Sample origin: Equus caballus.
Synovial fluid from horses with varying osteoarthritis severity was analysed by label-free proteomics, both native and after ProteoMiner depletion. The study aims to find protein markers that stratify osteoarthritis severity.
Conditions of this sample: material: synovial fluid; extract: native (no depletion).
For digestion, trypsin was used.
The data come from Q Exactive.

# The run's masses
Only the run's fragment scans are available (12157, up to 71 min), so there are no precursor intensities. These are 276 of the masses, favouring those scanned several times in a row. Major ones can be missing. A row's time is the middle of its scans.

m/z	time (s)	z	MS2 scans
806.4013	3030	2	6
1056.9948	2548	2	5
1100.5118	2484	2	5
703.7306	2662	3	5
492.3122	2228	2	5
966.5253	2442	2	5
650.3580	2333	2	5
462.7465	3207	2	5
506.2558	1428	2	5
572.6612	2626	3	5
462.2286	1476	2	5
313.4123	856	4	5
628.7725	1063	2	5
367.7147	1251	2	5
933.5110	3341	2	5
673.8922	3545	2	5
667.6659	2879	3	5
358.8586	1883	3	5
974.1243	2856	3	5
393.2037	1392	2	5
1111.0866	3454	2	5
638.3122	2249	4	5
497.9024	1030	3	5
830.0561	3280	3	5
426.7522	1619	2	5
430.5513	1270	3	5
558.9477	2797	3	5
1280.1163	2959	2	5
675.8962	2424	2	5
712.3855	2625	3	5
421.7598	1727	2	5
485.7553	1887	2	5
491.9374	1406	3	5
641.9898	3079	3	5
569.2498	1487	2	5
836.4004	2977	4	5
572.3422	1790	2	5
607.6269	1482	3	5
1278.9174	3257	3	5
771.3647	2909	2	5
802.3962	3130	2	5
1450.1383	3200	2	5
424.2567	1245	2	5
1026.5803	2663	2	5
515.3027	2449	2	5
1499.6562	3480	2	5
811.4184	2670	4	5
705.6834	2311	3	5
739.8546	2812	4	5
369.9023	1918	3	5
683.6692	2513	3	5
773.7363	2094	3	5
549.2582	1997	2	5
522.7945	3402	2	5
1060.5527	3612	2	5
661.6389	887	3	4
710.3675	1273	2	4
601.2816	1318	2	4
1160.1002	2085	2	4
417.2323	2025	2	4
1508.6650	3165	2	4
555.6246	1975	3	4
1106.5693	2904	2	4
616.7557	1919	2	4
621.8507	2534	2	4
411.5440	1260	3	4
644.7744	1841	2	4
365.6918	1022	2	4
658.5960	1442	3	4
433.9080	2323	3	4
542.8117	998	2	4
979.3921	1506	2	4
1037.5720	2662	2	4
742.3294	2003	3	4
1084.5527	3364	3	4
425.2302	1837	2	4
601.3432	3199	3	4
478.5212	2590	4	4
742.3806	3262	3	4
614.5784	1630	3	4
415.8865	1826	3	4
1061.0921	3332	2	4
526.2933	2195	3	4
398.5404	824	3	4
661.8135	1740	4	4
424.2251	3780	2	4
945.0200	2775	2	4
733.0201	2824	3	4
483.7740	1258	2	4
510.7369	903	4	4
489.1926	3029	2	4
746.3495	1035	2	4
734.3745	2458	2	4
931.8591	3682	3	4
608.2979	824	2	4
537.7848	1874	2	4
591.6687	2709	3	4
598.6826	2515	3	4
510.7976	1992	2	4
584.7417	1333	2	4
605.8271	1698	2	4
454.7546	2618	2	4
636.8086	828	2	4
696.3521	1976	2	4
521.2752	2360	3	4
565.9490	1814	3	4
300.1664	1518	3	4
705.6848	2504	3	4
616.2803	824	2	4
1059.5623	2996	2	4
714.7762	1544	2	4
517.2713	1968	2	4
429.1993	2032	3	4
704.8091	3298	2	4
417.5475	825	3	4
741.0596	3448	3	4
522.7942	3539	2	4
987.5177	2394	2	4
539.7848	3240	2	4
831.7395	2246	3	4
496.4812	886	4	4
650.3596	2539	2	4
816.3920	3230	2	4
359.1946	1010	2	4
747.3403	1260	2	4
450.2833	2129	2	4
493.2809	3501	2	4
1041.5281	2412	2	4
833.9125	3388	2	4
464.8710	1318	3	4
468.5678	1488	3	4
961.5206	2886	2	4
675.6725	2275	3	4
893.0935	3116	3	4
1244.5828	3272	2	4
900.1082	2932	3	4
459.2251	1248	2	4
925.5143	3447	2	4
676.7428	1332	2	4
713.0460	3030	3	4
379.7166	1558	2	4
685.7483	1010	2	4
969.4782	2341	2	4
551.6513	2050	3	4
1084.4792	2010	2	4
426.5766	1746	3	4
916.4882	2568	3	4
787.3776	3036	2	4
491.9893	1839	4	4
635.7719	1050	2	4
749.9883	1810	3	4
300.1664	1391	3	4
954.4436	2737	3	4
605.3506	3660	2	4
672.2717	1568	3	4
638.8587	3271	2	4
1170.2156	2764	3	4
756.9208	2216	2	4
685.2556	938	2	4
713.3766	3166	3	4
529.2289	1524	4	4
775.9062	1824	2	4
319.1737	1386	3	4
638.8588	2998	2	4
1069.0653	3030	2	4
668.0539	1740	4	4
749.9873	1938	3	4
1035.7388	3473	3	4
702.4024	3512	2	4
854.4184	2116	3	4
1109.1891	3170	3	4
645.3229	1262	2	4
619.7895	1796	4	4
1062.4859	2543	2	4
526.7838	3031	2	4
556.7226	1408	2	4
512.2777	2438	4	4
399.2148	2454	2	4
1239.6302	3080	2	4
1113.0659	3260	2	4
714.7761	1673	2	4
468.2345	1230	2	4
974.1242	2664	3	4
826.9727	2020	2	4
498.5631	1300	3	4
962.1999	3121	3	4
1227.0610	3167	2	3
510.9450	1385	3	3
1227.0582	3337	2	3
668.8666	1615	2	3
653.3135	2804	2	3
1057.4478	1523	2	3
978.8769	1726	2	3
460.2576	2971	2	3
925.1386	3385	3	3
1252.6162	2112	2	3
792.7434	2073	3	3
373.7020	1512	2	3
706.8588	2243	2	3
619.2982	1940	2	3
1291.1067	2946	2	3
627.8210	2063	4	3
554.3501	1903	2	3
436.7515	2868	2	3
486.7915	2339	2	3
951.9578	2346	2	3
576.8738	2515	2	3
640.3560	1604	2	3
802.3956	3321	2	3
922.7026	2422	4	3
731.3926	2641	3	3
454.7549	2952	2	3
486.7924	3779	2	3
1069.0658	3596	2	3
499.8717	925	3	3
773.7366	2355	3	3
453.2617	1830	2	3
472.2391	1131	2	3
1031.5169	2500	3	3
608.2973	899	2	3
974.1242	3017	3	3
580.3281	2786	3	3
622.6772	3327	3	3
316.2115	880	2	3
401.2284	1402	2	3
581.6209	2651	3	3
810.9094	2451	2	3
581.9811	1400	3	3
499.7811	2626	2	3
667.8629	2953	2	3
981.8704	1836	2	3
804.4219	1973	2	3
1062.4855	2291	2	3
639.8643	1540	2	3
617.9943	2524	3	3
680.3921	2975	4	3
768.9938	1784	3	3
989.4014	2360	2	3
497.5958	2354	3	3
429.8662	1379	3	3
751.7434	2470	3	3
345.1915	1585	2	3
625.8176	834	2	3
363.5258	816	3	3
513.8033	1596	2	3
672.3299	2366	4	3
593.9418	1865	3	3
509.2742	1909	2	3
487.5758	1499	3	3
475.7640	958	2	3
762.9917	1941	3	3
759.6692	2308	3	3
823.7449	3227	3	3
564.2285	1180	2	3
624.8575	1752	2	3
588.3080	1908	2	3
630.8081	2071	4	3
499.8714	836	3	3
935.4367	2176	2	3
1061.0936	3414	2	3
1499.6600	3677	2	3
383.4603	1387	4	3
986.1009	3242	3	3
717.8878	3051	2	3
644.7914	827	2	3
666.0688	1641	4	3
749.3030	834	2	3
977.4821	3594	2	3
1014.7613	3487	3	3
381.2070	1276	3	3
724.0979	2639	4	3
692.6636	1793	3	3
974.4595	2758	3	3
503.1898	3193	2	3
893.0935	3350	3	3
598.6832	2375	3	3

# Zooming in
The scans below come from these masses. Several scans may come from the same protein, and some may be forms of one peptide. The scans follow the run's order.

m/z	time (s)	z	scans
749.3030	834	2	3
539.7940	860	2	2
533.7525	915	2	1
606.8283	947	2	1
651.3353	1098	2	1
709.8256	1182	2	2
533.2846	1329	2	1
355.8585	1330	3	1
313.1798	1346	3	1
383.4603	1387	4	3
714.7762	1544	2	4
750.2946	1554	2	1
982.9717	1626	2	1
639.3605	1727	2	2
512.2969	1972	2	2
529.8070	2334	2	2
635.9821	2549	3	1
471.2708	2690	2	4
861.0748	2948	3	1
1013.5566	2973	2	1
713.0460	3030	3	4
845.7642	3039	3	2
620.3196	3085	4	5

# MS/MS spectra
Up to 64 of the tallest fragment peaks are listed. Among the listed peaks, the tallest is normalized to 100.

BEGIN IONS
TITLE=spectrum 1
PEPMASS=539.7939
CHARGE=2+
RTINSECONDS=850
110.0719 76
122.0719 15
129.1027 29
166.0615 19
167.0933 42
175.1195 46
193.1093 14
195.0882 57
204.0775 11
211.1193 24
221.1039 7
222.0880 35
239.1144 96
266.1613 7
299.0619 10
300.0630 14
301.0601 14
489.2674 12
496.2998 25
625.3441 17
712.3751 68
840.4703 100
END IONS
Fragment assignments: 110.0719 = H immonium; 175.1195 = y1; 211.1193 = a2; 221.1039 = b2-H2O; 239.1144 = b2; 266.1613 = int HK; 489.2674 = y8²⁺; 496.2998 = y4; 625.3441 = y5; 712.3751 = y6; 840.4703 = y7
Best match: THKSEIAHR
Confidence in the match: very high, 99%
Other possibilities: none in contention
Protein: Albumin (ALB, P35747)

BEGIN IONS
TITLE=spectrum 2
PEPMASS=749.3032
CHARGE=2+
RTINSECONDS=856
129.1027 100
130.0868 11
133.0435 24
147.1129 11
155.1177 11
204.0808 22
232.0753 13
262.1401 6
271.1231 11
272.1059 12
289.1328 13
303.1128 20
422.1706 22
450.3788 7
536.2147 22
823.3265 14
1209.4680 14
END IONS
Fragment assignments: 129.1027 = y1-H2O; 130.0868 = y1-NH3; 133.0435 = C(cam) immonium; 147.1129 = y1; 204.0808 = int C(+57.02)A-CO; 232.0753 = int C(+57.02)A; 262.1401 = y2; 271.1231 = b2-H2O; 272.1059 = b2-NH3; 289.1328 = b2; 303.1128 = int C(+57.02)AA; 422.1706 = y3; 536.2147 = y4; 823.3265 = y7; 1209.4680 = y11
Best match: KC(+57.02)AADESAENC(+57.02)DK
Confidence in the match: very high, 99%
Other possibilities: none in contention
Protein: Albumin (ALB, P35747)

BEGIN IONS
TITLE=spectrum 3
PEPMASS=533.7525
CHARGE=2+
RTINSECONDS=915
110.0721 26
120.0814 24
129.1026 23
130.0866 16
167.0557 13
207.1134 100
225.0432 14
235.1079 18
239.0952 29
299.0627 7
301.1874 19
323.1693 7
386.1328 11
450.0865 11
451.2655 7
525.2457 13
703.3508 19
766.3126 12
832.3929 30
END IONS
Fragment assignments: 110.0721 = H immonium; 120.0814 = F immonium; 129.1026 = y1-H2O; 130.0866 = y1-NH3; 207.1134 = a2; 235.1079 = b2; 301.1874 = y3; 703.3508 = y6; 766.3126 = b6; 832.3929 = y7
Best match: SFEHDKPGK plus a sodium ion in place of a proton (+21.982 Da), site not determined
Confidence in the match: low, 40%
Other possibilities: none in contention
Protein: Paraoxonase (PON1, A0A9L0T0M3), if the peptide is right

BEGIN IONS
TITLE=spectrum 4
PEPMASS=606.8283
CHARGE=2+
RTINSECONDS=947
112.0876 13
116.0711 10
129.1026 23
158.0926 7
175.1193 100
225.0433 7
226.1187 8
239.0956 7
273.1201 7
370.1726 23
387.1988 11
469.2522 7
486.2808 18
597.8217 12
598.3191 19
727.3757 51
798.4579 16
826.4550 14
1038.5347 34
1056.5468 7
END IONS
Fragment assignments: 112.0876 = R-NH3 immonium; 158.0926 = y1-NH3; 175.1193 = y1; 273.1201 = y2-NH3; 370.1726 = y3-NH3; 387.1988 = y3; 469.2522 = b4-NH3; 486.2808 = b4; 597.8217 = precursor-H2O²⁺; 598.3191 = precursor-NH3²⁺; 798.4579 = a8; 826.4550 = b8; 1038.5347 = b10
Best match: SNKRPSGVPDR
Confidence in the match: high, 90%
Other possibilities: none in contention
Protein: Immmunoglobulin lambda light chain variable region (IGL, A0A0A1E439)

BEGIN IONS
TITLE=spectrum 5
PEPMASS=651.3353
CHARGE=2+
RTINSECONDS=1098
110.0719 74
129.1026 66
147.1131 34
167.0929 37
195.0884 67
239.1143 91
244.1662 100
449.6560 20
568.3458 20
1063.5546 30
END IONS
Fragment assignments: 110.0719 = H immonium; 129.1026 = y1-H2O; 147.1131 = y1; 239.1143 = b2; 244.1662 = y2; 568.3458 = y5; 1063.5546 = y9
Best match: THKDDHPNLPK
Confidence in the match: high, 90%
Other possibilities: none in contention
Protein: Albumin (ALB, P35747)

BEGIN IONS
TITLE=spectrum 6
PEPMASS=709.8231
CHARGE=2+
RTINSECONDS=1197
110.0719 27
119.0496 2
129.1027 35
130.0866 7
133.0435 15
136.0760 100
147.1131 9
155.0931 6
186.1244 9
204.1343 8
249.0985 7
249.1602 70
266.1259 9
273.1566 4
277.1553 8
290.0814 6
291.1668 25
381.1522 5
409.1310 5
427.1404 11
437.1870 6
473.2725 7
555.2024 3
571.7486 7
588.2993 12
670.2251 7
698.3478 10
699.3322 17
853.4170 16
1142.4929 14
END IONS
Fragment assignments: 110.0719 = H immonium; 129.1027 = y1-H2O; 130.0866 = y1-NH3; 133.0435 = C(cam) immonium; 136.0760 = Y immonium; 147.1131 = y1; 186.1244 = y2-H2O; 204.1343 = y2; 249.1602 = a2; 266.1259 = int HQ; 273.1566 = y3-H2O; 277.1553 = b2; 290.0814 = int C(+57.02)E; 291.1668 = y3; 381.1522 = int HQD; 409.1310 = int C(+57.02)EH-H2O; 427.1404 = int C(+57.02)EH; 437.1870 = b3; 473.2725 = y5; 555.2024 = int C(+57.02)EHQ; 571.7486 = y10²⁺; 588.2993 = y6; 698.3478 = y7-H2O; 699.3322 = y7-NH3; 853.4170 = y8; 1142.4929 = y10
Best match: YIC(+57.02)EHQDS(-18.01)ISGK
Confidence in the match: moderate, 70%
Other possibilities: YIC(+57.02)EHQDSIS(-18.01)GK [very low, 10%]
Same sequence; the site is what is uncertain.
Protein: Albumin (ALB, P35747)

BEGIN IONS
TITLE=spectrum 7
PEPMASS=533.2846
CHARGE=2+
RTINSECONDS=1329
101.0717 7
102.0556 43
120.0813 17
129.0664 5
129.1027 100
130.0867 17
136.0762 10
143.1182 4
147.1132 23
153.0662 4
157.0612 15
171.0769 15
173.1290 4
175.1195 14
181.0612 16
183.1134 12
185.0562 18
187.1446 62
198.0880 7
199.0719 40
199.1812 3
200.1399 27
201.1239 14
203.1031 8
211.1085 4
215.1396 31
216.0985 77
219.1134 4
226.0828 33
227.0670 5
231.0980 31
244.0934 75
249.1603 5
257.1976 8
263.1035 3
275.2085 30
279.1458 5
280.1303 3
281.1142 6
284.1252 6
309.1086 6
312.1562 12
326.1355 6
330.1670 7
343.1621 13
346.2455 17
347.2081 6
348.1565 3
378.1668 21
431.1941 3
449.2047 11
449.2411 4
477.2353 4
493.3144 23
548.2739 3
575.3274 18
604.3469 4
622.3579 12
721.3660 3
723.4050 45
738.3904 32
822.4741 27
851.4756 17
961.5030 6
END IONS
Fragment assignments: 102.0556 = E immonium; 120.0813 = F immonium; 129.1027 = y1-H2O; 130.0867 = y1-NH3; 147.1132 = y1; 216.0985 = a2; 226.0828 = b2-H2O; 227.0670 = b2-NH3; 244.0934 = b2; 257.1976 = y2-H2O; 275.2085 = y2; 312.1562 = int EVT-H2O; 326.1355 = b3-NH3; 330.1670 = int EVT; 343.1621 = b3; 346.2455 = y3; 347.2081 = int FAK; 348.1565 = int EFA; 378.1668 = int TEF; 449.2047 = int TEFA; 477.2353 = int VTEF; 493.3144 = y4; 604.3469 = y5-H2O; 622.3579 = y5; 723.4050 = y6; 822.4741 = y7
Best match: NEVTEFAKK
Confidence in the match: very high, 99%
Other possibilities: none in contention
Protein: Albumin (ALB, P35747)

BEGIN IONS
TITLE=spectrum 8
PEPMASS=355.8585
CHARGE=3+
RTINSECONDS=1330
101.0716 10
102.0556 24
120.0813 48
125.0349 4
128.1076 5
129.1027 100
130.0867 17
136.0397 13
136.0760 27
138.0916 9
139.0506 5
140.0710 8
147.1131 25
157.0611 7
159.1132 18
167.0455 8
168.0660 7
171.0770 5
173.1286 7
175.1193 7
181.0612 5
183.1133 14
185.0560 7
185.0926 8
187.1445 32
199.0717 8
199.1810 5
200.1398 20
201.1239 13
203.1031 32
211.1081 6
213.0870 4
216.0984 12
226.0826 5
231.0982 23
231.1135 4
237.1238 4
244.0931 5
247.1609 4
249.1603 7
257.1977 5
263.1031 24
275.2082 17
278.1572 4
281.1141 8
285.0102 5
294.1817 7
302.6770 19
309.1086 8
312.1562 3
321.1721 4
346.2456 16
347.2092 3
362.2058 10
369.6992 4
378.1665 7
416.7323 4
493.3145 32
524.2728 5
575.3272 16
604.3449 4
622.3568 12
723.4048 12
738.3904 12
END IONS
Same neutral mass as scan 7, in a different charge state and at about the same time. Recurring here: that scan's b2, y1, y2, y3, y4, y5 and y6.
Fragment assignments: 102.0556 = E immonium; 120.0813 = F immonium; 129.1027 = y1-H2O; 130.0867 = y1-NH3; 147.1131 = y1; 216.0984 = a2; 226.0826 = b2-H2O; 244.0931 = b2; 247.1609 = y4²⁺; 257.1977 = y2-H2O; 275.2082 = y2; 302.6770 = y5-H2O²⁺; 346.2456 = y3; 347.2092 = int FAK; 362.2058 = y6²⁺; 378.1665 = int TEF; 493.3145 = y4; 604.3449 = y5-H2O; 622.3568 = y5; 723.4048 = y6
Best match: NEVTEFAKK
Confidence in the match: very high, 99%
Other possibilities: none in contention
Protein: Albumin (ALB, P35747)

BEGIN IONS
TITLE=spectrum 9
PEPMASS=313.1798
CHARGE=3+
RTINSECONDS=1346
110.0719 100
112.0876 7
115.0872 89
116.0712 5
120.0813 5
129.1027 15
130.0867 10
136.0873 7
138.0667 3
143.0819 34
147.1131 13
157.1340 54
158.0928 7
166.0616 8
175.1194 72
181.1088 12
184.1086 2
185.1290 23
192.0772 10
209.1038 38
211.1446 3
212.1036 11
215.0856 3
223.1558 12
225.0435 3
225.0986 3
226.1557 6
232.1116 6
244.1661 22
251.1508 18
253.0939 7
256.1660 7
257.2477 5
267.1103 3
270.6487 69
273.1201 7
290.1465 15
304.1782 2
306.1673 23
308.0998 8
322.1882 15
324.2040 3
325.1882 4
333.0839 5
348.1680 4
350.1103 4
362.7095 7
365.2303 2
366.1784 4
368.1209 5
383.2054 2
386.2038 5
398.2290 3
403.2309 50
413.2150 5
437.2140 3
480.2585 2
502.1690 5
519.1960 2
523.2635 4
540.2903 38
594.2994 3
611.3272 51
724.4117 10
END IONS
Fragment assignments: 110.0719 = H immonium; 112.0876 = R-NH3 immonium; 115.0872 = a2; 143.0819 = b2; 157.1340 = int AL-CO; 158.0928 = y1-NH3; 175.1194 = y1; 181.1088 = int AH-CO; 185.1290 = int AL; 209.1038 = int AH; 223.1558 = int HL-CO; 251.1508 = int HL; 256.1660 = int AAL; 270.6487 = y4²⁺; 273.1201 = y2-NH3; 290.1465 = y2; 306.1673 = y5²⁺; 322.1882 = int LAH; 362.7095 = y6²⁺; 366.1784 = int HLD; 386.2038 = y3-NH3; 398.2290 = y7²⁺; 403.2309 = y3; 437.2140 = int AHLD; 523.2635 = y4-NH3; 540.2903 = y4; 594.2994 = y5-NH3; 611.3272 = y5; 724.4117 = y6
Best match: AAALAHLDR
Confidence in the match: very high, 99%
Other possibilities: none in contention
Protein: Amine oxidase (G6PC1, F7DLT3)

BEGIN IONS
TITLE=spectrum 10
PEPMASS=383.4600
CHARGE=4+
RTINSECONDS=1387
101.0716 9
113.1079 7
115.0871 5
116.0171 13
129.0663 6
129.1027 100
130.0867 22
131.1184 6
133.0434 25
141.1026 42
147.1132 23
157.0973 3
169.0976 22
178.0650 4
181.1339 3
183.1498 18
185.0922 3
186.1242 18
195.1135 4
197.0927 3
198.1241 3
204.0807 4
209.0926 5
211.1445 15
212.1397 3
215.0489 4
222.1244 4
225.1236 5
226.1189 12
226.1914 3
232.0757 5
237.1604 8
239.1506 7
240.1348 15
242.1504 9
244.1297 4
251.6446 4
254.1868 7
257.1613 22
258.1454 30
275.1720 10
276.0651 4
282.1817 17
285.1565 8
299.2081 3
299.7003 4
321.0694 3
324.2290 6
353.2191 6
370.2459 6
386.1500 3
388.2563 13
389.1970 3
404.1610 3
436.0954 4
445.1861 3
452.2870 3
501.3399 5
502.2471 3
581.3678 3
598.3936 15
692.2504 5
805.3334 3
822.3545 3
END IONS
Fragment assignments: 101.0716 = Q immonium; 129.1027 = y1-H2O; 130.0867 = y1-NH3; 133.0434 = C(cam) immonium; 141.1026 = b2-H2O²⁺; 147.1132 = y1; 257.1613 = y2-H2O; 258.1454 = y2-NH3; 275.1720 = y2; 282.1817 = b2-NH3; 299.2081 = b2; 299.7003 = y5²⁺; 324.2290 = int PLL; 353.2191 = b3-NH3; 370.2459 = b3; 388.2563 = y3; 404.1610 = int C(+57.02)DK; 436.0954 = int C(+57.02)C(+57.02)D; 452.2870 = int PLLQ; 501.3399 = y4; 581.3678 = y5-NH3; 598.3936 = y5; 805.3334 = b6
Best match: (+57.02)-LKAC(+57.02)C(+57.02)DKPLLQK
Confidence in the match: moderate, 65%
Other possibilities: LK(+57.02)AC(+57.02)C(+57.02)DKPLLQK [very low, 10%]
Same sequence; the site is what is uncertain.
Protein: Albumin (ALB, P35747), if the peptide is right

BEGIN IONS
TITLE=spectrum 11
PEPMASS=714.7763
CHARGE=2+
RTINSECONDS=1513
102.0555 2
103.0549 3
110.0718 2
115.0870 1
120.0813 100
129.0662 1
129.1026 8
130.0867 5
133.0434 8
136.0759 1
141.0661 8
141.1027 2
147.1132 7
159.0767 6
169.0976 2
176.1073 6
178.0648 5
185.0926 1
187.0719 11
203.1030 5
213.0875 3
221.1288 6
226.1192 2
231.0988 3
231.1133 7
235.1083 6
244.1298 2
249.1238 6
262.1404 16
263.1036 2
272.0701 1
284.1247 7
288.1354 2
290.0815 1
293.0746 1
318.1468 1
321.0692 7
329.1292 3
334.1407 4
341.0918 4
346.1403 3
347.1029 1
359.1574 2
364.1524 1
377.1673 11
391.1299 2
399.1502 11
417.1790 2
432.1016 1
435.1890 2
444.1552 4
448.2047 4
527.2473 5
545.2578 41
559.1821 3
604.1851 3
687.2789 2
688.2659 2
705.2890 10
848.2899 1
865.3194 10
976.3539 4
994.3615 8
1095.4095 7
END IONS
Fragment assignments: 102.0555 = E immonium; 120.0813 = F immonium; 129.1026 = y1-H2O; 130.0867 = y1-NH3; 133.0434 = C(cam) immonium; 141.1027 = int PA-CO; 147.1132 = y1; 159.0767 = a2; 169.0976 = int PA; 187.0719 = b2; 203.1030 = int TE-CO; 213.0875 = int TE-H2O; 221.1288 = int FT-CO; 231.0988 = int TE; 231.1133 = int FT-H2O; 235.1083 = int DF-CO; 244.1298 = y2-H2O; 249.1238 = int FT; 262.1404 = y2; 263.1036 = int DF; 272.0701 = int EC(+57.02)-H2O; 284.1247 = int PAD; 290.0815 = int EC(+57.02); 293.0746 = int C(+57.02)C(+57.02)-CO; 321.0692 = int C(+57.02)C(+57.02); 329.1292 = int C(+57.02)PA; 334.1407 = b3; 346.1403 = int DFT-H2O; 359.1574 = y3-H2O; 364.1524 = int DFT; 377.1673 = y3; 391.1299 = int TEC(+57.02); 399.1502 = int PADD; 417.1790 = b4-H2O; 435.1890 = b4; 444.1552 = int C(+57.02)PAD; 448.2047 = y4; 527.2473 = y5-H2O; 545.2578 = y5; 687.2789 = y6-H2O; 688.2659 = y6-NH3; 705.2890 = y6; 848.2899 = y7-NH3; 865.3194 = y7; 976.3539 = y8-H2O; 994.3615 = y8; 1095.4095 = y9
Best match: ADFTEC(+57.02)C(+57.02)PADDK
Confidence in the match: very high, 99%
Other possibilities: none in contention
Protein: Albumin (ALB, P35747)

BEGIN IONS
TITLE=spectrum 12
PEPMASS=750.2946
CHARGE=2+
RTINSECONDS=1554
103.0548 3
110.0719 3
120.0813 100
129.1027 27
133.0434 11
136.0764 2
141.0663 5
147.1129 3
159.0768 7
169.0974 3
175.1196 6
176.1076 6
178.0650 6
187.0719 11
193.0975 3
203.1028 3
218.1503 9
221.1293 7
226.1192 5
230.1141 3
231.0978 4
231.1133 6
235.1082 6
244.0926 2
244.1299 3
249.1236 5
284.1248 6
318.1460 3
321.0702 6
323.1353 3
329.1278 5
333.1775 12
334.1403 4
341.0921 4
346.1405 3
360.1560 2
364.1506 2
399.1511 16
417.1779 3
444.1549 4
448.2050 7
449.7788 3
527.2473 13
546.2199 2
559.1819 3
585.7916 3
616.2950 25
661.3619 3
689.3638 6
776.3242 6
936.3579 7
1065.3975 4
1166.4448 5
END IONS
Relative to scan 11, this peptide measures about 71.04 Da heavier. Shared peaks include that scan's b2 and b3. Moved by the same mass: scan 11's y1 to 218.1503 (y2 here), y2 to 333.1775 (y3 here), y3 to 448.2050 (y4 here), y5 to 616.2950 (y6 here), y6 to 776.3242 (y7 here).
Fragment assignments: 120.0813 = F immonium; 133.0434 = C(cam) immonium; 159.0768 = a2; 169.0974 = int PA; 187.0719 = b2; 203.1028 = int TE-CO; 218.1503 = y2; 221.1293 = int FT-CO; 231.0978 = int TE; 231.1133 = int FT-H2O; 244.1299 = int DK; 249.1236 = int FT; 284.1248 = int PAD; 321.0702 = int C(+57.02)C(+57.02); 329.1278 = int C(+57.02)PA; 333.1775 = y3; 334.1403 = b3; 346.1405 = int DFT-H2O; 364.1506 = int DFT; 399.1511 = int PADD; 417.1779 = b4-H2O; 444.1549 = int C(+57.02)PAD; 448.2050 = y4; 527.2473 = int PADDK; 546.2199 = b5-H2O; 616.2950 = y6; 776.3242 = y7; 936.3579 = y8; 1065.3975 = y9; 1166.4448 = y10
Best match: ADFTEC(+57.02)C(+57.02)PADDKA
Confidence in the match: very high, 99%
Other possibilities: none in contention
Protein: a variant or close relative of Albumin (ALB, P35747)

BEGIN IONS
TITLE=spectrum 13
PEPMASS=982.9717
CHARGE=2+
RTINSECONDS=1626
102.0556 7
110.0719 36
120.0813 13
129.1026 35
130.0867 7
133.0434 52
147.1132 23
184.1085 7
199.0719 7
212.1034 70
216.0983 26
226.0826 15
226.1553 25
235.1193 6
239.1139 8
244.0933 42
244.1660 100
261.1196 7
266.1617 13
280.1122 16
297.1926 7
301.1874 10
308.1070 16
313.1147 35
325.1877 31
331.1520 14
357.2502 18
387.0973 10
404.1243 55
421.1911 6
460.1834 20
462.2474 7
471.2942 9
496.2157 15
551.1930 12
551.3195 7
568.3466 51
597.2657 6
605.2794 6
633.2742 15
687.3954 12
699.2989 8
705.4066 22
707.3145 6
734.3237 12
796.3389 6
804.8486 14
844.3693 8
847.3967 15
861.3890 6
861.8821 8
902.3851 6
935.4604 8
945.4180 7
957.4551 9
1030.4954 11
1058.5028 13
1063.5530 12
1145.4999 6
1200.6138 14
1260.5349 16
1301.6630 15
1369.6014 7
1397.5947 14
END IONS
Relative to scan 5, this peptide measures about 663.27 Da heavier. Recurring here: that scan's y1, y2, y5 and y9. Moved by the same mass: that scan's b2 to 902.3851 (b7 here).
Fragment assignments: 102.0556 = E immonium; 110.0719 = H immonium; 120.0813 = F immonium; 129.1026 = y1-H2O; 130.0867 = y1-NH3; 133.0434 = C(cam) immonium; 147.1132 = y1; 184.1085 = int PN-CO; 212.1034 = int PN; 216.0983 = a2; 226.0826 = b2-H2O; 226.1553 = y2-H2O; 235.1193 = int HP; 239.1139 = int TH; 244.0933 = b2; 244.1660 = y2; 266.1617 = int HK; 280.1122 = int C(+57.02)F-CO; 308.1070 = int C(+57.02)F; 325.1877 = int PNL; 357.2502 = y3; 387.0973 = b3-NH3; 404.1243 = b3; 421.1911 = int C(+57.02)FL; 462.2474 = int HPNL; 471.2942 = y4; 496.2157 = int HKDD; 551.1930 = b4; 551.3195 = y5-NH3; 568.3466 = y5; 699.2989 = b11²⁺; 705.4066 = y6; 796.3389 = b13-NH3²⁺; 804.8486 = b13²⁺; 861.3890 = b14²⁺; 902.3851 = b7; 935.4604 = y8; 1063.5530 = y9; 1145.4999 = b9; 1200.6138 = y10; 1260.5349 = b10; 1301.6630 = y11; 1369.6014 = a11; 1397.5947 = b11
Best match: NEC(+57.02)FLTHKDDHPNLPK
Confidence in the match: very high, 99%
Other possibilities: none in contention
Protein: Albumin (ALB, P35747)

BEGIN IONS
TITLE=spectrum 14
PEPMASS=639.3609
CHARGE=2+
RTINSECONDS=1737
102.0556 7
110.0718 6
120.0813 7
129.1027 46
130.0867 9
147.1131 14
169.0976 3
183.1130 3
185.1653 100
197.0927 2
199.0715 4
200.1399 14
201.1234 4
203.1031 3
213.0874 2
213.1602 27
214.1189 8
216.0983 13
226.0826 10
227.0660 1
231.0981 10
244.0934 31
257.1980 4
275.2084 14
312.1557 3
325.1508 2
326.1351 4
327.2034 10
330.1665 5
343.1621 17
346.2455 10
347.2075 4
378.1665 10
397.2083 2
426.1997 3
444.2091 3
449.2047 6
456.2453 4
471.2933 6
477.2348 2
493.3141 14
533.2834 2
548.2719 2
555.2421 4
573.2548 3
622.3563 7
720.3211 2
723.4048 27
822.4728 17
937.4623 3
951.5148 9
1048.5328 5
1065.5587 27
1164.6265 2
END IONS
Relative to scan 7, the neutral mass is about 212.15 Da heavier. Shared peaks include that scan's y1, y2, y3, y4, y5, y6 and y7. Moved by the same mass: scan 7's b2 to 456.2453 (b4 here).
Fragment assignments: 102.0556 = E immonium; 120.0813 = F immonium; 129.1027 = y1-H2O; 130.0867 = y1-NH3; 147.1131 = y1; 183.1130 = int VT-H2O; 185.1653 = a2; 200.1399 = int AK; 201.1234 = int VT; 203.1031 = int TE-CO; 213.0874 = int TE-H2O; 213.1602 = b2; 214.1189 = int VN; 216.0983 = int NE-CO; 226.0826 = int NE-H2O; 231.0981 = int TE; 244.0934 = int NE; 257.1980 = y2-H2O; 275.2084 = y2; 312.1557 = int EVT-H2O; 325.1508 = int VNE-H2O; 327.2034 = b3; 330.1665 = int EVT; 343.1621 = int VNE; 346.2455 = y3; 347.2075 = int FAK; 378.1665 = int TEF; 444.2091 = int NEVT; 449.2047 = int TEFA; 456.2453 = b4; 477.2348 = int VTEF; 493.3141 = y4; 533.2834 = y9²⁺; 622.3563 = y5; 723.4048 = y6; 822.4728 = y7; 951.5148 = y8; 1048.5328 = y9-NH3; 1065.5587 = y9; 1164.6265 = y10
Best match: LVNEVTEFAKK
Confidence in the match: very high, 99%
Other possibilities: none in contention
Protein: Albumin (ALB, P35747)

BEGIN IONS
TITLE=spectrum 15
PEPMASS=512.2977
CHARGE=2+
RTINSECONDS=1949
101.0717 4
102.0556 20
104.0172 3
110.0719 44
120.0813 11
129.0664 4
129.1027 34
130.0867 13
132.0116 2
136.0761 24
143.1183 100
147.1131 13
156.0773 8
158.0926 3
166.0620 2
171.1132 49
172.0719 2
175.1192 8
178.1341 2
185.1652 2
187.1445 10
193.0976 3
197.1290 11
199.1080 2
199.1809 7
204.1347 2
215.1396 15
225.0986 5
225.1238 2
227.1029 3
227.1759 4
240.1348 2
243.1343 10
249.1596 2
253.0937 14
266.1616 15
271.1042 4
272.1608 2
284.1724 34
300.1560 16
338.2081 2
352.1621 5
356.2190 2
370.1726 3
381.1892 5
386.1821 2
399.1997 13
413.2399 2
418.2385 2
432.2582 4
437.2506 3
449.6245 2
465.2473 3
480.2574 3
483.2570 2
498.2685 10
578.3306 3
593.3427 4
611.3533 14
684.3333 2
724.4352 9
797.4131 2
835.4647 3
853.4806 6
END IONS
Fragment assignments: 102.0556 = E immonium; 110.0719 = H immonium; 129.1027 = y1-H2O; 130.0867 = y1-NH3; 143.1183 = a2; 147.1131 = y1; 171.1132 = b2; 199.1809 = int LL-CO; 215.1396 = int LE-CO; 225.0986 = int DH-CO; 225.1238 = int LE-H2O; 227.1759 = int LL; 243.1343 = int LE; 253.0937 = int DH; 266.1616 = y2-H2O; 272.1608 = a3; 284.1724 = y2; 300.1560 = b3; 338.2081 = int LEL-H2O; 352.1621 = int VDH; 356.2190 = int LEL; 381.1892 = y3-H2O; 399.1997 = y3; 413.2399 = b4; 418.2385 = y7-H2O²⁺; 465.2473 = int LVDH; 480.2574 = y4-H2O; 498.2685 = y4; 593.3427 = y5-H2O; 611.3533 = y5; 724.4352 = y6; 835.4647 = y7-H2O; 853.4806 = y7
Best match: GLELLVDHK
Confidence in the match: very high, 99%
Other possibilities: none in contention
Protein: Amine oxidase (G6PC1, F7DLT3)

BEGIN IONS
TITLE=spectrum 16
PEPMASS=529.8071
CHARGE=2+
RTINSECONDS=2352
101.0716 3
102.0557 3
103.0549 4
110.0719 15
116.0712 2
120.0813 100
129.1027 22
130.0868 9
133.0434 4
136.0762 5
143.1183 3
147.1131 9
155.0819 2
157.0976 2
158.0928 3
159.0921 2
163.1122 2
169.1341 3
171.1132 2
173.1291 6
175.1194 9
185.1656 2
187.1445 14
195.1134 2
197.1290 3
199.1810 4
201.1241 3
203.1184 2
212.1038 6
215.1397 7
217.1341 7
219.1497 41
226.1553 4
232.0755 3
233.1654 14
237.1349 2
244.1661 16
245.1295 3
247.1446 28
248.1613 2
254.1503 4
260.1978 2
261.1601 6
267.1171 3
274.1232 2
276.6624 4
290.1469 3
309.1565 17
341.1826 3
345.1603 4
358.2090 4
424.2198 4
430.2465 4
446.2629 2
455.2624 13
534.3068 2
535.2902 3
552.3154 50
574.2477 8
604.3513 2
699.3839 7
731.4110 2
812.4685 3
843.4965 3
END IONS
Fragment assignments: 120.0813 = F immonium; 129.1027 = y1-H2O; 130.0868 = y1-NH3; 147.1131 = y1; 195.1134 = int PP; 212.1038 = int PN; 217.1341 = int FP-CO; 219.1497 = a2; 226.1553 = y2-H2O; 233.1654 = int FI-CO; 244.1661 = y2; 245.1295 = int FP; 247.1446 = b2; 261.1601 = int FI; 276.6624 = y5²⁺; 309.1565 = int PPN; 341.1826 = y3-NH3; 358.2090 = y3; 455.2624 = y4; 535.2902 = y5-NH3; 552.3154 = y5; 604.3513 = b5; 699.3839 = y6; 812.4685 = y7
Best match: VFIFPPNPK
Confidence in the match: very high, 99%
Other possibilities: none in contention
Protein: Immunoglobulin heavy constant mu (IGHM, A0A3Q2I9S7)

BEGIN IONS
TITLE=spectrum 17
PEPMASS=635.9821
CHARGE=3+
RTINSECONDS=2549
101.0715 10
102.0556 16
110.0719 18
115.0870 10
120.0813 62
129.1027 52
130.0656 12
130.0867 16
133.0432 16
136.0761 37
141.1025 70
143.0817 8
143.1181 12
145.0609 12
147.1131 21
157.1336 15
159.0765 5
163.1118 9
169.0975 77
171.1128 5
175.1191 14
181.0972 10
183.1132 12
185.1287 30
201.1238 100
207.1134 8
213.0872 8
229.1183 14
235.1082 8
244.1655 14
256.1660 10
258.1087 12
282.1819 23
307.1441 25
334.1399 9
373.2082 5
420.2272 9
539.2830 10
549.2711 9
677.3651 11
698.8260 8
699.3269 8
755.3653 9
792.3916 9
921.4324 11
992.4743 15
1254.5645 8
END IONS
Fragment assignments: 102.0556 = E immonium; 120.0813 = F immonium; 129.1027 = y1-H2O; 130.0867 = y1-NH3; 133.0432 = C(cam) immonium; 147.1131 = y1; 201.1238 = a2; 229.1183 = b2; 256.1660 = int ALA; 258.1087 = int AAD; 282.1819 = int LPA; 307.1441 = y2; 334.1399 = int ADF; 420.2272 = y3; 539.2830 = int PALAAD; 549.2711 = y4; 677.3651 = y5; 698.8260 = y12²⁺; 699.3269 = y12²⁺ isotope; 755.3653 = y13²⁺; 792.3916 = y6; 921.4324 = y7; 992.4743 = y8; 1254.5645 = y10
Best match: DLPALAADFAEDKEIC(+57.02)K
Confidence in the match: very high, 99%
Other possibilities: none in contention
Protein: Albumin (ALB, P35747)

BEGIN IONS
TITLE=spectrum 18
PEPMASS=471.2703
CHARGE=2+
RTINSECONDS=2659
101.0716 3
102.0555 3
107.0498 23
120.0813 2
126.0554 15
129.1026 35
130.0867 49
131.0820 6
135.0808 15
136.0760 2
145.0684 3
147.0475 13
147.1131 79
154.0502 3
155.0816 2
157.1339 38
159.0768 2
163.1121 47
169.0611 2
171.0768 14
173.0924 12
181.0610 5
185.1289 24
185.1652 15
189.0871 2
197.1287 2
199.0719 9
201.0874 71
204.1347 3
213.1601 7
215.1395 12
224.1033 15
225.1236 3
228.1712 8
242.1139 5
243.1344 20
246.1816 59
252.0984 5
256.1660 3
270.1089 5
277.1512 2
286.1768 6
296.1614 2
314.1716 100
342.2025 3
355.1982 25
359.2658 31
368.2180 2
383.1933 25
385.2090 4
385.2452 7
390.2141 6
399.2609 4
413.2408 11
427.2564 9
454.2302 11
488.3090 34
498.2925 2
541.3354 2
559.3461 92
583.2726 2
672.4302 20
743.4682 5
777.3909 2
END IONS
Fragment assignments: 101.0716 = Q immonium; 102.0555 = E immonium; 129.1026 = y1-H2O; 130.0867 = y1-NH3; 131.0820 = int SA-CO; 147.1131 = y1; 157.1339 = int AL-CO; 159.0768 = int SA; 171.0768 = a2; 173.0924 = int AE-CO; 181.0610 = b2-H2O; 185.1289 = int AL; 185.1652 = int LV-CO; 199.0719 = b2; 201.0874 = int AE; 213.1601 = int LV; 215.1395 = int EL-CO; 225.1236 = int EL-H2O; 228.1712 = y2-H2O; 242.1139 = a3; 243.1344 = int EL; 246.1816 = y2; 252.0984 = b3-H2O; 256.1660 = int ALA; 270.1089 = b3; 296.1614 = int LAE-H2O; 314.1716 = int LAE; 342.2025 = int ELV; 355.1982 = a4; 359.2658 = y3; 383.1933 = b4; 385.2090 = int ALAE; 413.2408 = int AELV; 427.2564 = int LAEL; 454.2302 = b5; 488.3090 = y4; 541.3354 = y5-H2O; 559.3461 = y5; 583.2726 = b6; 672.4302 = y6; 743.4682 = y7
Best match: (-17.03)-QSALAELVK
Confidence in the match: very high, 99%
Other possibilities: none in contention
Protein: Albumin (ALB, P35747)

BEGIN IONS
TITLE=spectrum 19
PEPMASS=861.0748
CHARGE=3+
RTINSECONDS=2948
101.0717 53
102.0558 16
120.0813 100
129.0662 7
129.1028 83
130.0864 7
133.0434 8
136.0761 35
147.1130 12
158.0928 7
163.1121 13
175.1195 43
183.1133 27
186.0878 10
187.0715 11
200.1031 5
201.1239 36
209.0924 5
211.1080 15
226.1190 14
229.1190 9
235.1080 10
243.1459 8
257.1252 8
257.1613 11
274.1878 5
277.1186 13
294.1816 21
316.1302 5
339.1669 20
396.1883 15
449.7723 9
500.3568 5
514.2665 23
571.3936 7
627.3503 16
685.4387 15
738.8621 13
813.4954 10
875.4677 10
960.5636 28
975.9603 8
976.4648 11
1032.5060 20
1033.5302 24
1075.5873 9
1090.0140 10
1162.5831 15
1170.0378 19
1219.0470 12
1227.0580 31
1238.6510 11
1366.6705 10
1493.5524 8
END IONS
Fragment assignments: 101.0717 = Q immonium; 102.0558 = E immonium; 120.0813 = F immonium; 133.0434 = C(cam) immonium; 136.0761 = Y immonium; 158.0928 = y1-NH3; 175.1195 = y1; 186.0878 = int NA; 187.0715 = int GE; 201.1239 = int DL-CO; 226.1190 = b2-NH3; 229.1190 = int DL; 243.1459 = b2; 257.1613 = y2-NH3; 274.1878 = y2; 500.3568 = y4; 571.3936 = y5; 685.4387 = y6; 813.4954 = y7; 960.5636 = y8; 975.9603 = y16²⁺; 976.4648 = y16²⁺ isotope; 1032.5060 = y17²⁺; 1075.5873 = y9; 1090.0140 = y18²⁺; 1170.0378 = y19²⁺; 1227.0580 = y20²⁺; 1238.6510 = y10
Best match: KNC(+57.02)DLFEEVGEYDFQNALIVR with a sodium ion in place of a proton (+21.982 Da) (unlocalised)
Confidence in the match: high, 90%
Other possibilities: none in contention
Protein: Albumin (ALB, P35747)

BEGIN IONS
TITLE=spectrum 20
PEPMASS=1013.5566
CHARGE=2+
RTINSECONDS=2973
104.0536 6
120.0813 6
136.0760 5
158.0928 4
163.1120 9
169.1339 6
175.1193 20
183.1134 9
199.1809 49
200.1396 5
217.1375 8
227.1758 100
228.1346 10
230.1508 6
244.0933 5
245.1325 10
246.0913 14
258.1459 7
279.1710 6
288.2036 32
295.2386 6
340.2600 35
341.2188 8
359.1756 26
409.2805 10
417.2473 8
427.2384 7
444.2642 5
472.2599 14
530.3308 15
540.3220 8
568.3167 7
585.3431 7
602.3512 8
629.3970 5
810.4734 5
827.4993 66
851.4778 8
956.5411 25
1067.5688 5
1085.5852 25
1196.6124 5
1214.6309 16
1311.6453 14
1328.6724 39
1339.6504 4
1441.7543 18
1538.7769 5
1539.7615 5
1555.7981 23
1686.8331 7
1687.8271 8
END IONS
Fragment assignments: 104.0536 = M immonium; 158.0928 = y1-NH3; 175.1193 = y1; 199.1809 = a2; 200.1396 = int NL-CO; 217.1375 = int LM-CO; 227.1758 = b2; 228.1346 = int NL; 244.0933 = int NE; 245.1325 = int LM; 246.0913 = int MN; 288.2036 = y2; 340.2600 = b3; 359.1756 = int LMN; 417.2473 = y3; 472.2599 = int LLMN; 530.3308 = y4; 568.3167 = b5-NH3; 585.3431 = b5; 629.3970 = y5; 810.4734 = y7-NH3; 827.4993 = y7; 956.5411 = y8; 1067.5688 = y9-H2O; 1085.5852 = y9; 1196.6124 = y10-H2O; 1214.6309 = y10; 1311.6453 = y11-NH3; 1328.6724 = y11; 1441.7543 = y12; 1538.7769 = y13-NH3; 1555.7981 = y13; 1686.8331 = y14; 1687.8271 = y14 isotope
Best match: ILLMNLNEEEPTVLELR
Confidence in the match: very high, 99%
Other possibilities: none in contention
Protein: Paraoxonase (PON1, A0A9L0T0M3)

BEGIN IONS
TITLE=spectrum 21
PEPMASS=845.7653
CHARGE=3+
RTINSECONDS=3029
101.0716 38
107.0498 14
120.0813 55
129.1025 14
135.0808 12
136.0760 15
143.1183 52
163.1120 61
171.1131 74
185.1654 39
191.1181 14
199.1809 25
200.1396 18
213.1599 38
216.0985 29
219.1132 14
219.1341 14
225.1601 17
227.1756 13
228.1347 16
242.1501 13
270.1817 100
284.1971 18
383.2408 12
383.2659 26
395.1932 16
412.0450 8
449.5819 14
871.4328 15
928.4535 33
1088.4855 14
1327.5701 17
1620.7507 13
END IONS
Fragment assignments: 101.0716 = Q immonium; 120.0813 = F immonium; 129.1025 = y1-H2O; 136.0760 = Y immonium; 143.1183 = a2; 171.1131 = b2; 185.1654 = int LV-CO; 191.1181 = int AF-CO; 213.1599 = int LV; 216.0985 = int SQ; 219.1132 = int AF; 242.1501 = int LQ; 270.1817 = b3; 284.1971 = int LVA; 383.2408 = y3; 383.2659 = b4; 928.4535 = y7; 1088.4855 = y8; 1327.5701 = y10-NH3; 1620.7507 = y12
Best match: GLVLVAFSQYLQQC(+57.02)PFE(+57.02)DHVK
Confidence in the match: very low, 20%
Other possibilities: GLVLVAFSQYLQQC(+57.02)PFED(+57.02)HVK [very low, 15%]
Same sequence; the site is what is uncertain.
Protein: Albumin (ALB, P35747), if the peptide is right

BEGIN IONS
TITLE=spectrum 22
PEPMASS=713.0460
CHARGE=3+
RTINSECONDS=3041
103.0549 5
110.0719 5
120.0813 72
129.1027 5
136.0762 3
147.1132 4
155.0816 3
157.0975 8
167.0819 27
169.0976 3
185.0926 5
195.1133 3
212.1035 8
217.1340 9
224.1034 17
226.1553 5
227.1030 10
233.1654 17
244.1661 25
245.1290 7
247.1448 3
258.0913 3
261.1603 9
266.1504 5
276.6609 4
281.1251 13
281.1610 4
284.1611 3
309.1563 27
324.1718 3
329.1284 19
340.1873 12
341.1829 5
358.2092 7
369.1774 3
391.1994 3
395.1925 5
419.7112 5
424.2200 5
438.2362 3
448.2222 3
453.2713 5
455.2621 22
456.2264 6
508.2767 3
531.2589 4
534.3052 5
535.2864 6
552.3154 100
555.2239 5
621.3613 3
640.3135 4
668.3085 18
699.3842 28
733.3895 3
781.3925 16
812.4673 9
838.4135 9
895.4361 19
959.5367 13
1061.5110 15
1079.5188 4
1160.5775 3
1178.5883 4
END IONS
Against scan 16, this peptide measures about 1078.52 Da heavier. Recurring here: that scan's y1, y2, y3, y4, y5, y5²⁺, y6 and y7.
Fragment assignments: 120.0813 = F immonium; 129.1027 = y1-H2O; 147.1132 = y1; 155.0816 = int GP; 157.0975 = int PS-CO; 167.0819 = int PS-H2O; 169.0976 = int PA; 185.0926 = int PS; 195.1133 = int PP; 212.1035 = int PN; 217.1340 = int FP-CO; 226.1553 = y2-H2O; 227.1030 = int PE; 233.1654 = int FI-CO; 244.1661 = y2; 245.1290 = int FP; 247.1448 = int VF; 258.0913 = b2; 261.1603 = int FI; 266.1504 = int PAP; 276.6609 = y5²⁺; 284.1611 = int PSV; 309.1563 = int PPN; 329.1284 = b3; 340.1873 = int PEL; 341.1829 = y3-NH3; 358.2092 = y3; 395.1925 = int PAPE; 438.2362 = y4-NH3; 453.2713 = int PELL; 455.2621 = y4; 456.2264 = int FPPN; 508.2767 = int PAPEL; 535.2864 = y5-NH3; 552.3154 = y5; 555.2239 = b5; 621.3613 = int PAPELL; 640.3135 = a6; 668.3085 = b6; 699.3842 = y6; 781.3925 = b7; 812.4673 = y7; 838.4135 = b8; 895.4361 = b9; 959.5367 = y8; 1061.5110 = b11-H2O; 1079.5188 = b11; 1160.5775 = b12-H2O; 1178.5883 = b12
Best match: C(+57.02)PAPELLGGPSVFIFPPNPK
Confidence in the match: very high, 98%
Other possibilities: none in contention
Protein: Immunoglobulin heavy constant mu (IGHM, A0A3Q2I9S7)

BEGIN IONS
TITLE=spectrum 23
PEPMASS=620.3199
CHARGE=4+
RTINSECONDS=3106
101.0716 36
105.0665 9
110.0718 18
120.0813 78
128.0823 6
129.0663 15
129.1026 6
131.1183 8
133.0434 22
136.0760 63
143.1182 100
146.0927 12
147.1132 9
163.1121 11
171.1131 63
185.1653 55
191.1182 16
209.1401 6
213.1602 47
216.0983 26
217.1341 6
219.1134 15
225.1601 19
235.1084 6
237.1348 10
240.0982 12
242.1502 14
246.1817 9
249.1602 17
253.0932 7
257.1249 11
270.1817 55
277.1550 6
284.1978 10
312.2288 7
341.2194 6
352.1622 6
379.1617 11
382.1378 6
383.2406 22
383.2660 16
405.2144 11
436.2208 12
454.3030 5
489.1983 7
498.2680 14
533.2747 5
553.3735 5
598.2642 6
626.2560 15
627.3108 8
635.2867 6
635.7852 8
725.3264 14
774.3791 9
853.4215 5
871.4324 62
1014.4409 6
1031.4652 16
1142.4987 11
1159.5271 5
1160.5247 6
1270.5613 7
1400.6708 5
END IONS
Fragment assignments: 101.0716 = Q immonium; 110.0718 = H immonium; 120.0813 = F immonium; 129.1026 = y1-H2O; 133.0434 = C(cam) immonium; 136.0760 = Y immonium; 143.1182 = a2; 147.1132 = y1; 171.1131 = b2; 185.1653 = int LV-CO; 191.1182 = int AF-CO; 209.1401 = int HV-CO; 213.1602 = int LV; 216.0983 = int SQ; 219.1134 = int AF; 235.1084 = int FS; 237.1348 = int HV; 242.1502 = int LQ; 246.1817 = y2; 249.1602 = int YL-CO; 253.0932 = int DH; 257.1249 = int QQ; 270.1817 = b3; 277.1550 = int YL; 284.1978 = int LVA; 312.2288 = int VLV; 352.1622 = int DHV; 379.1617 = int SQY; 382.1378 = int EDH; 383.2406 = y3; 383.2660 = b4; 405.2144 = int QYL; 436.2208 = y7²⁺; 489.1983 = int PFED; 498.2680 = y4; 533.2747 = int QYLQ; 553.3735 = b6; 626.2560 = int PFEDH; 627.3108 = y5; 635.2867 = y10-H2O²⁺; 635.7852 = y10-NH3²⁺; 725.3264 = int PFEDHV; 774.3791 = y6; 853.4215 = y7-H2O; 871.4324 = y7; 1014.4409 = y8-NH3; 1031.4652 = y8; 1142.4987 = y9-NH3; 1159.5271 = y9; 1160.5247 = y9 isotope; 1270.5613 = y10-NH3; 1400.6708 = y11
Best match: GLVLVAFSQYLQQC(+57.02)PFEDHVK
Confidence in the match: very high, 99%
Other possibilities: none in contention
Protein: Albumin (ALB, P35747)

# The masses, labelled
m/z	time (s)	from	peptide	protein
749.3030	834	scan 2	KC(+57.02)AADESAENC(+57.02)DK	ALB
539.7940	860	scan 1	THKSEIAHR	ALB
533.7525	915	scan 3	SFEHDKPGK, carrying a sodium ion in place of a proton (+21.982 Da) at an undetermined site (only a guess)	PON1, if the peptide is right
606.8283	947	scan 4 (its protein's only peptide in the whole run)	SNKRPSGVPDR	IGL (rests on one peptide)
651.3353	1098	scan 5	THKDDHPNLPK	ALB
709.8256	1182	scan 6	YIC(+57.02)EHQDS(-18.01)ISGK (site uncertain)	ALB
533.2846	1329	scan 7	NEVTEFAKK	ALB
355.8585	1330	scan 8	NEVTEFAKK	ALB
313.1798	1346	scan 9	AAALAHLDR	G6PC1
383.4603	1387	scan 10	(+57.02)-LKAC(+57.02)C(+57.02)DKPLLQK (uncertain)	ALB, if the peptide is right
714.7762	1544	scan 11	ADFTEC(+57.02)C(+57.02)PADDK	ALB
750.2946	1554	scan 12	ADFTEC(+57.02)C(+57.02)PADDKA	a variant or close relative of ALB
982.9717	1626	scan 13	NEC(+57.02)FLTHKDDHPNLPK	ALB
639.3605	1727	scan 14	LVNEVTEFAKK	ALB
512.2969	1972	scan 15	GLELLVDHK	G6PC1
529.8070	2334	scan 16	VFIFPPNPK	IGHM
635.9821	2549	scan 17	DLPALAADFAEDKEIC(+57.02)K	ALB
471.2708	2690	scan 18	(-17.03)-QSALAELVK	ALB
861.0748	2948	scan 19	KNC(+57.02)DLFEEVGEYDFQNALIVR + a sodium ion in place of a proton (+21.982 Da) (site open)	ALB
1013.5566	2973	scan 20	ILLMNLNEEEPTVLELR	PON1
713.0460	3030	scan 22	C(+57.02)PAPELLGGPSVFIFPPNPK	IGHM
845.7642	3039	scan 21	GLVLVAFSQYLQQC(+57.02)PFE(+57.02)DHVK (only a guess)	ALB, if the peptide is right
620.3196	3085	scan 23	GLVLVAFSQYLQQC(+57.02)PFEDHVK	ALB

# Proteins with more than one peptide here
- Scans 1, 2, 5, 6, 7, 8, 11, 12, 13, 14, 17, 18, 19 and 23: 13 peptides of Albumin (ALB, P35747) or of its close relatives. Scans 10 and 21 may belong here too.
- Scans 9 and 15: 2 peptides of Amine oxidase (G6PC1, F7DLT3). These scans cover residues 106-114 and 243-251 of its 791 residues.
- Scans 16 and 22: 2 peptides of Immunoglobulin heavy constant mu (IGHM, A0A3Q2I9S7). These scans cover residues 145-164 of its 453 residues.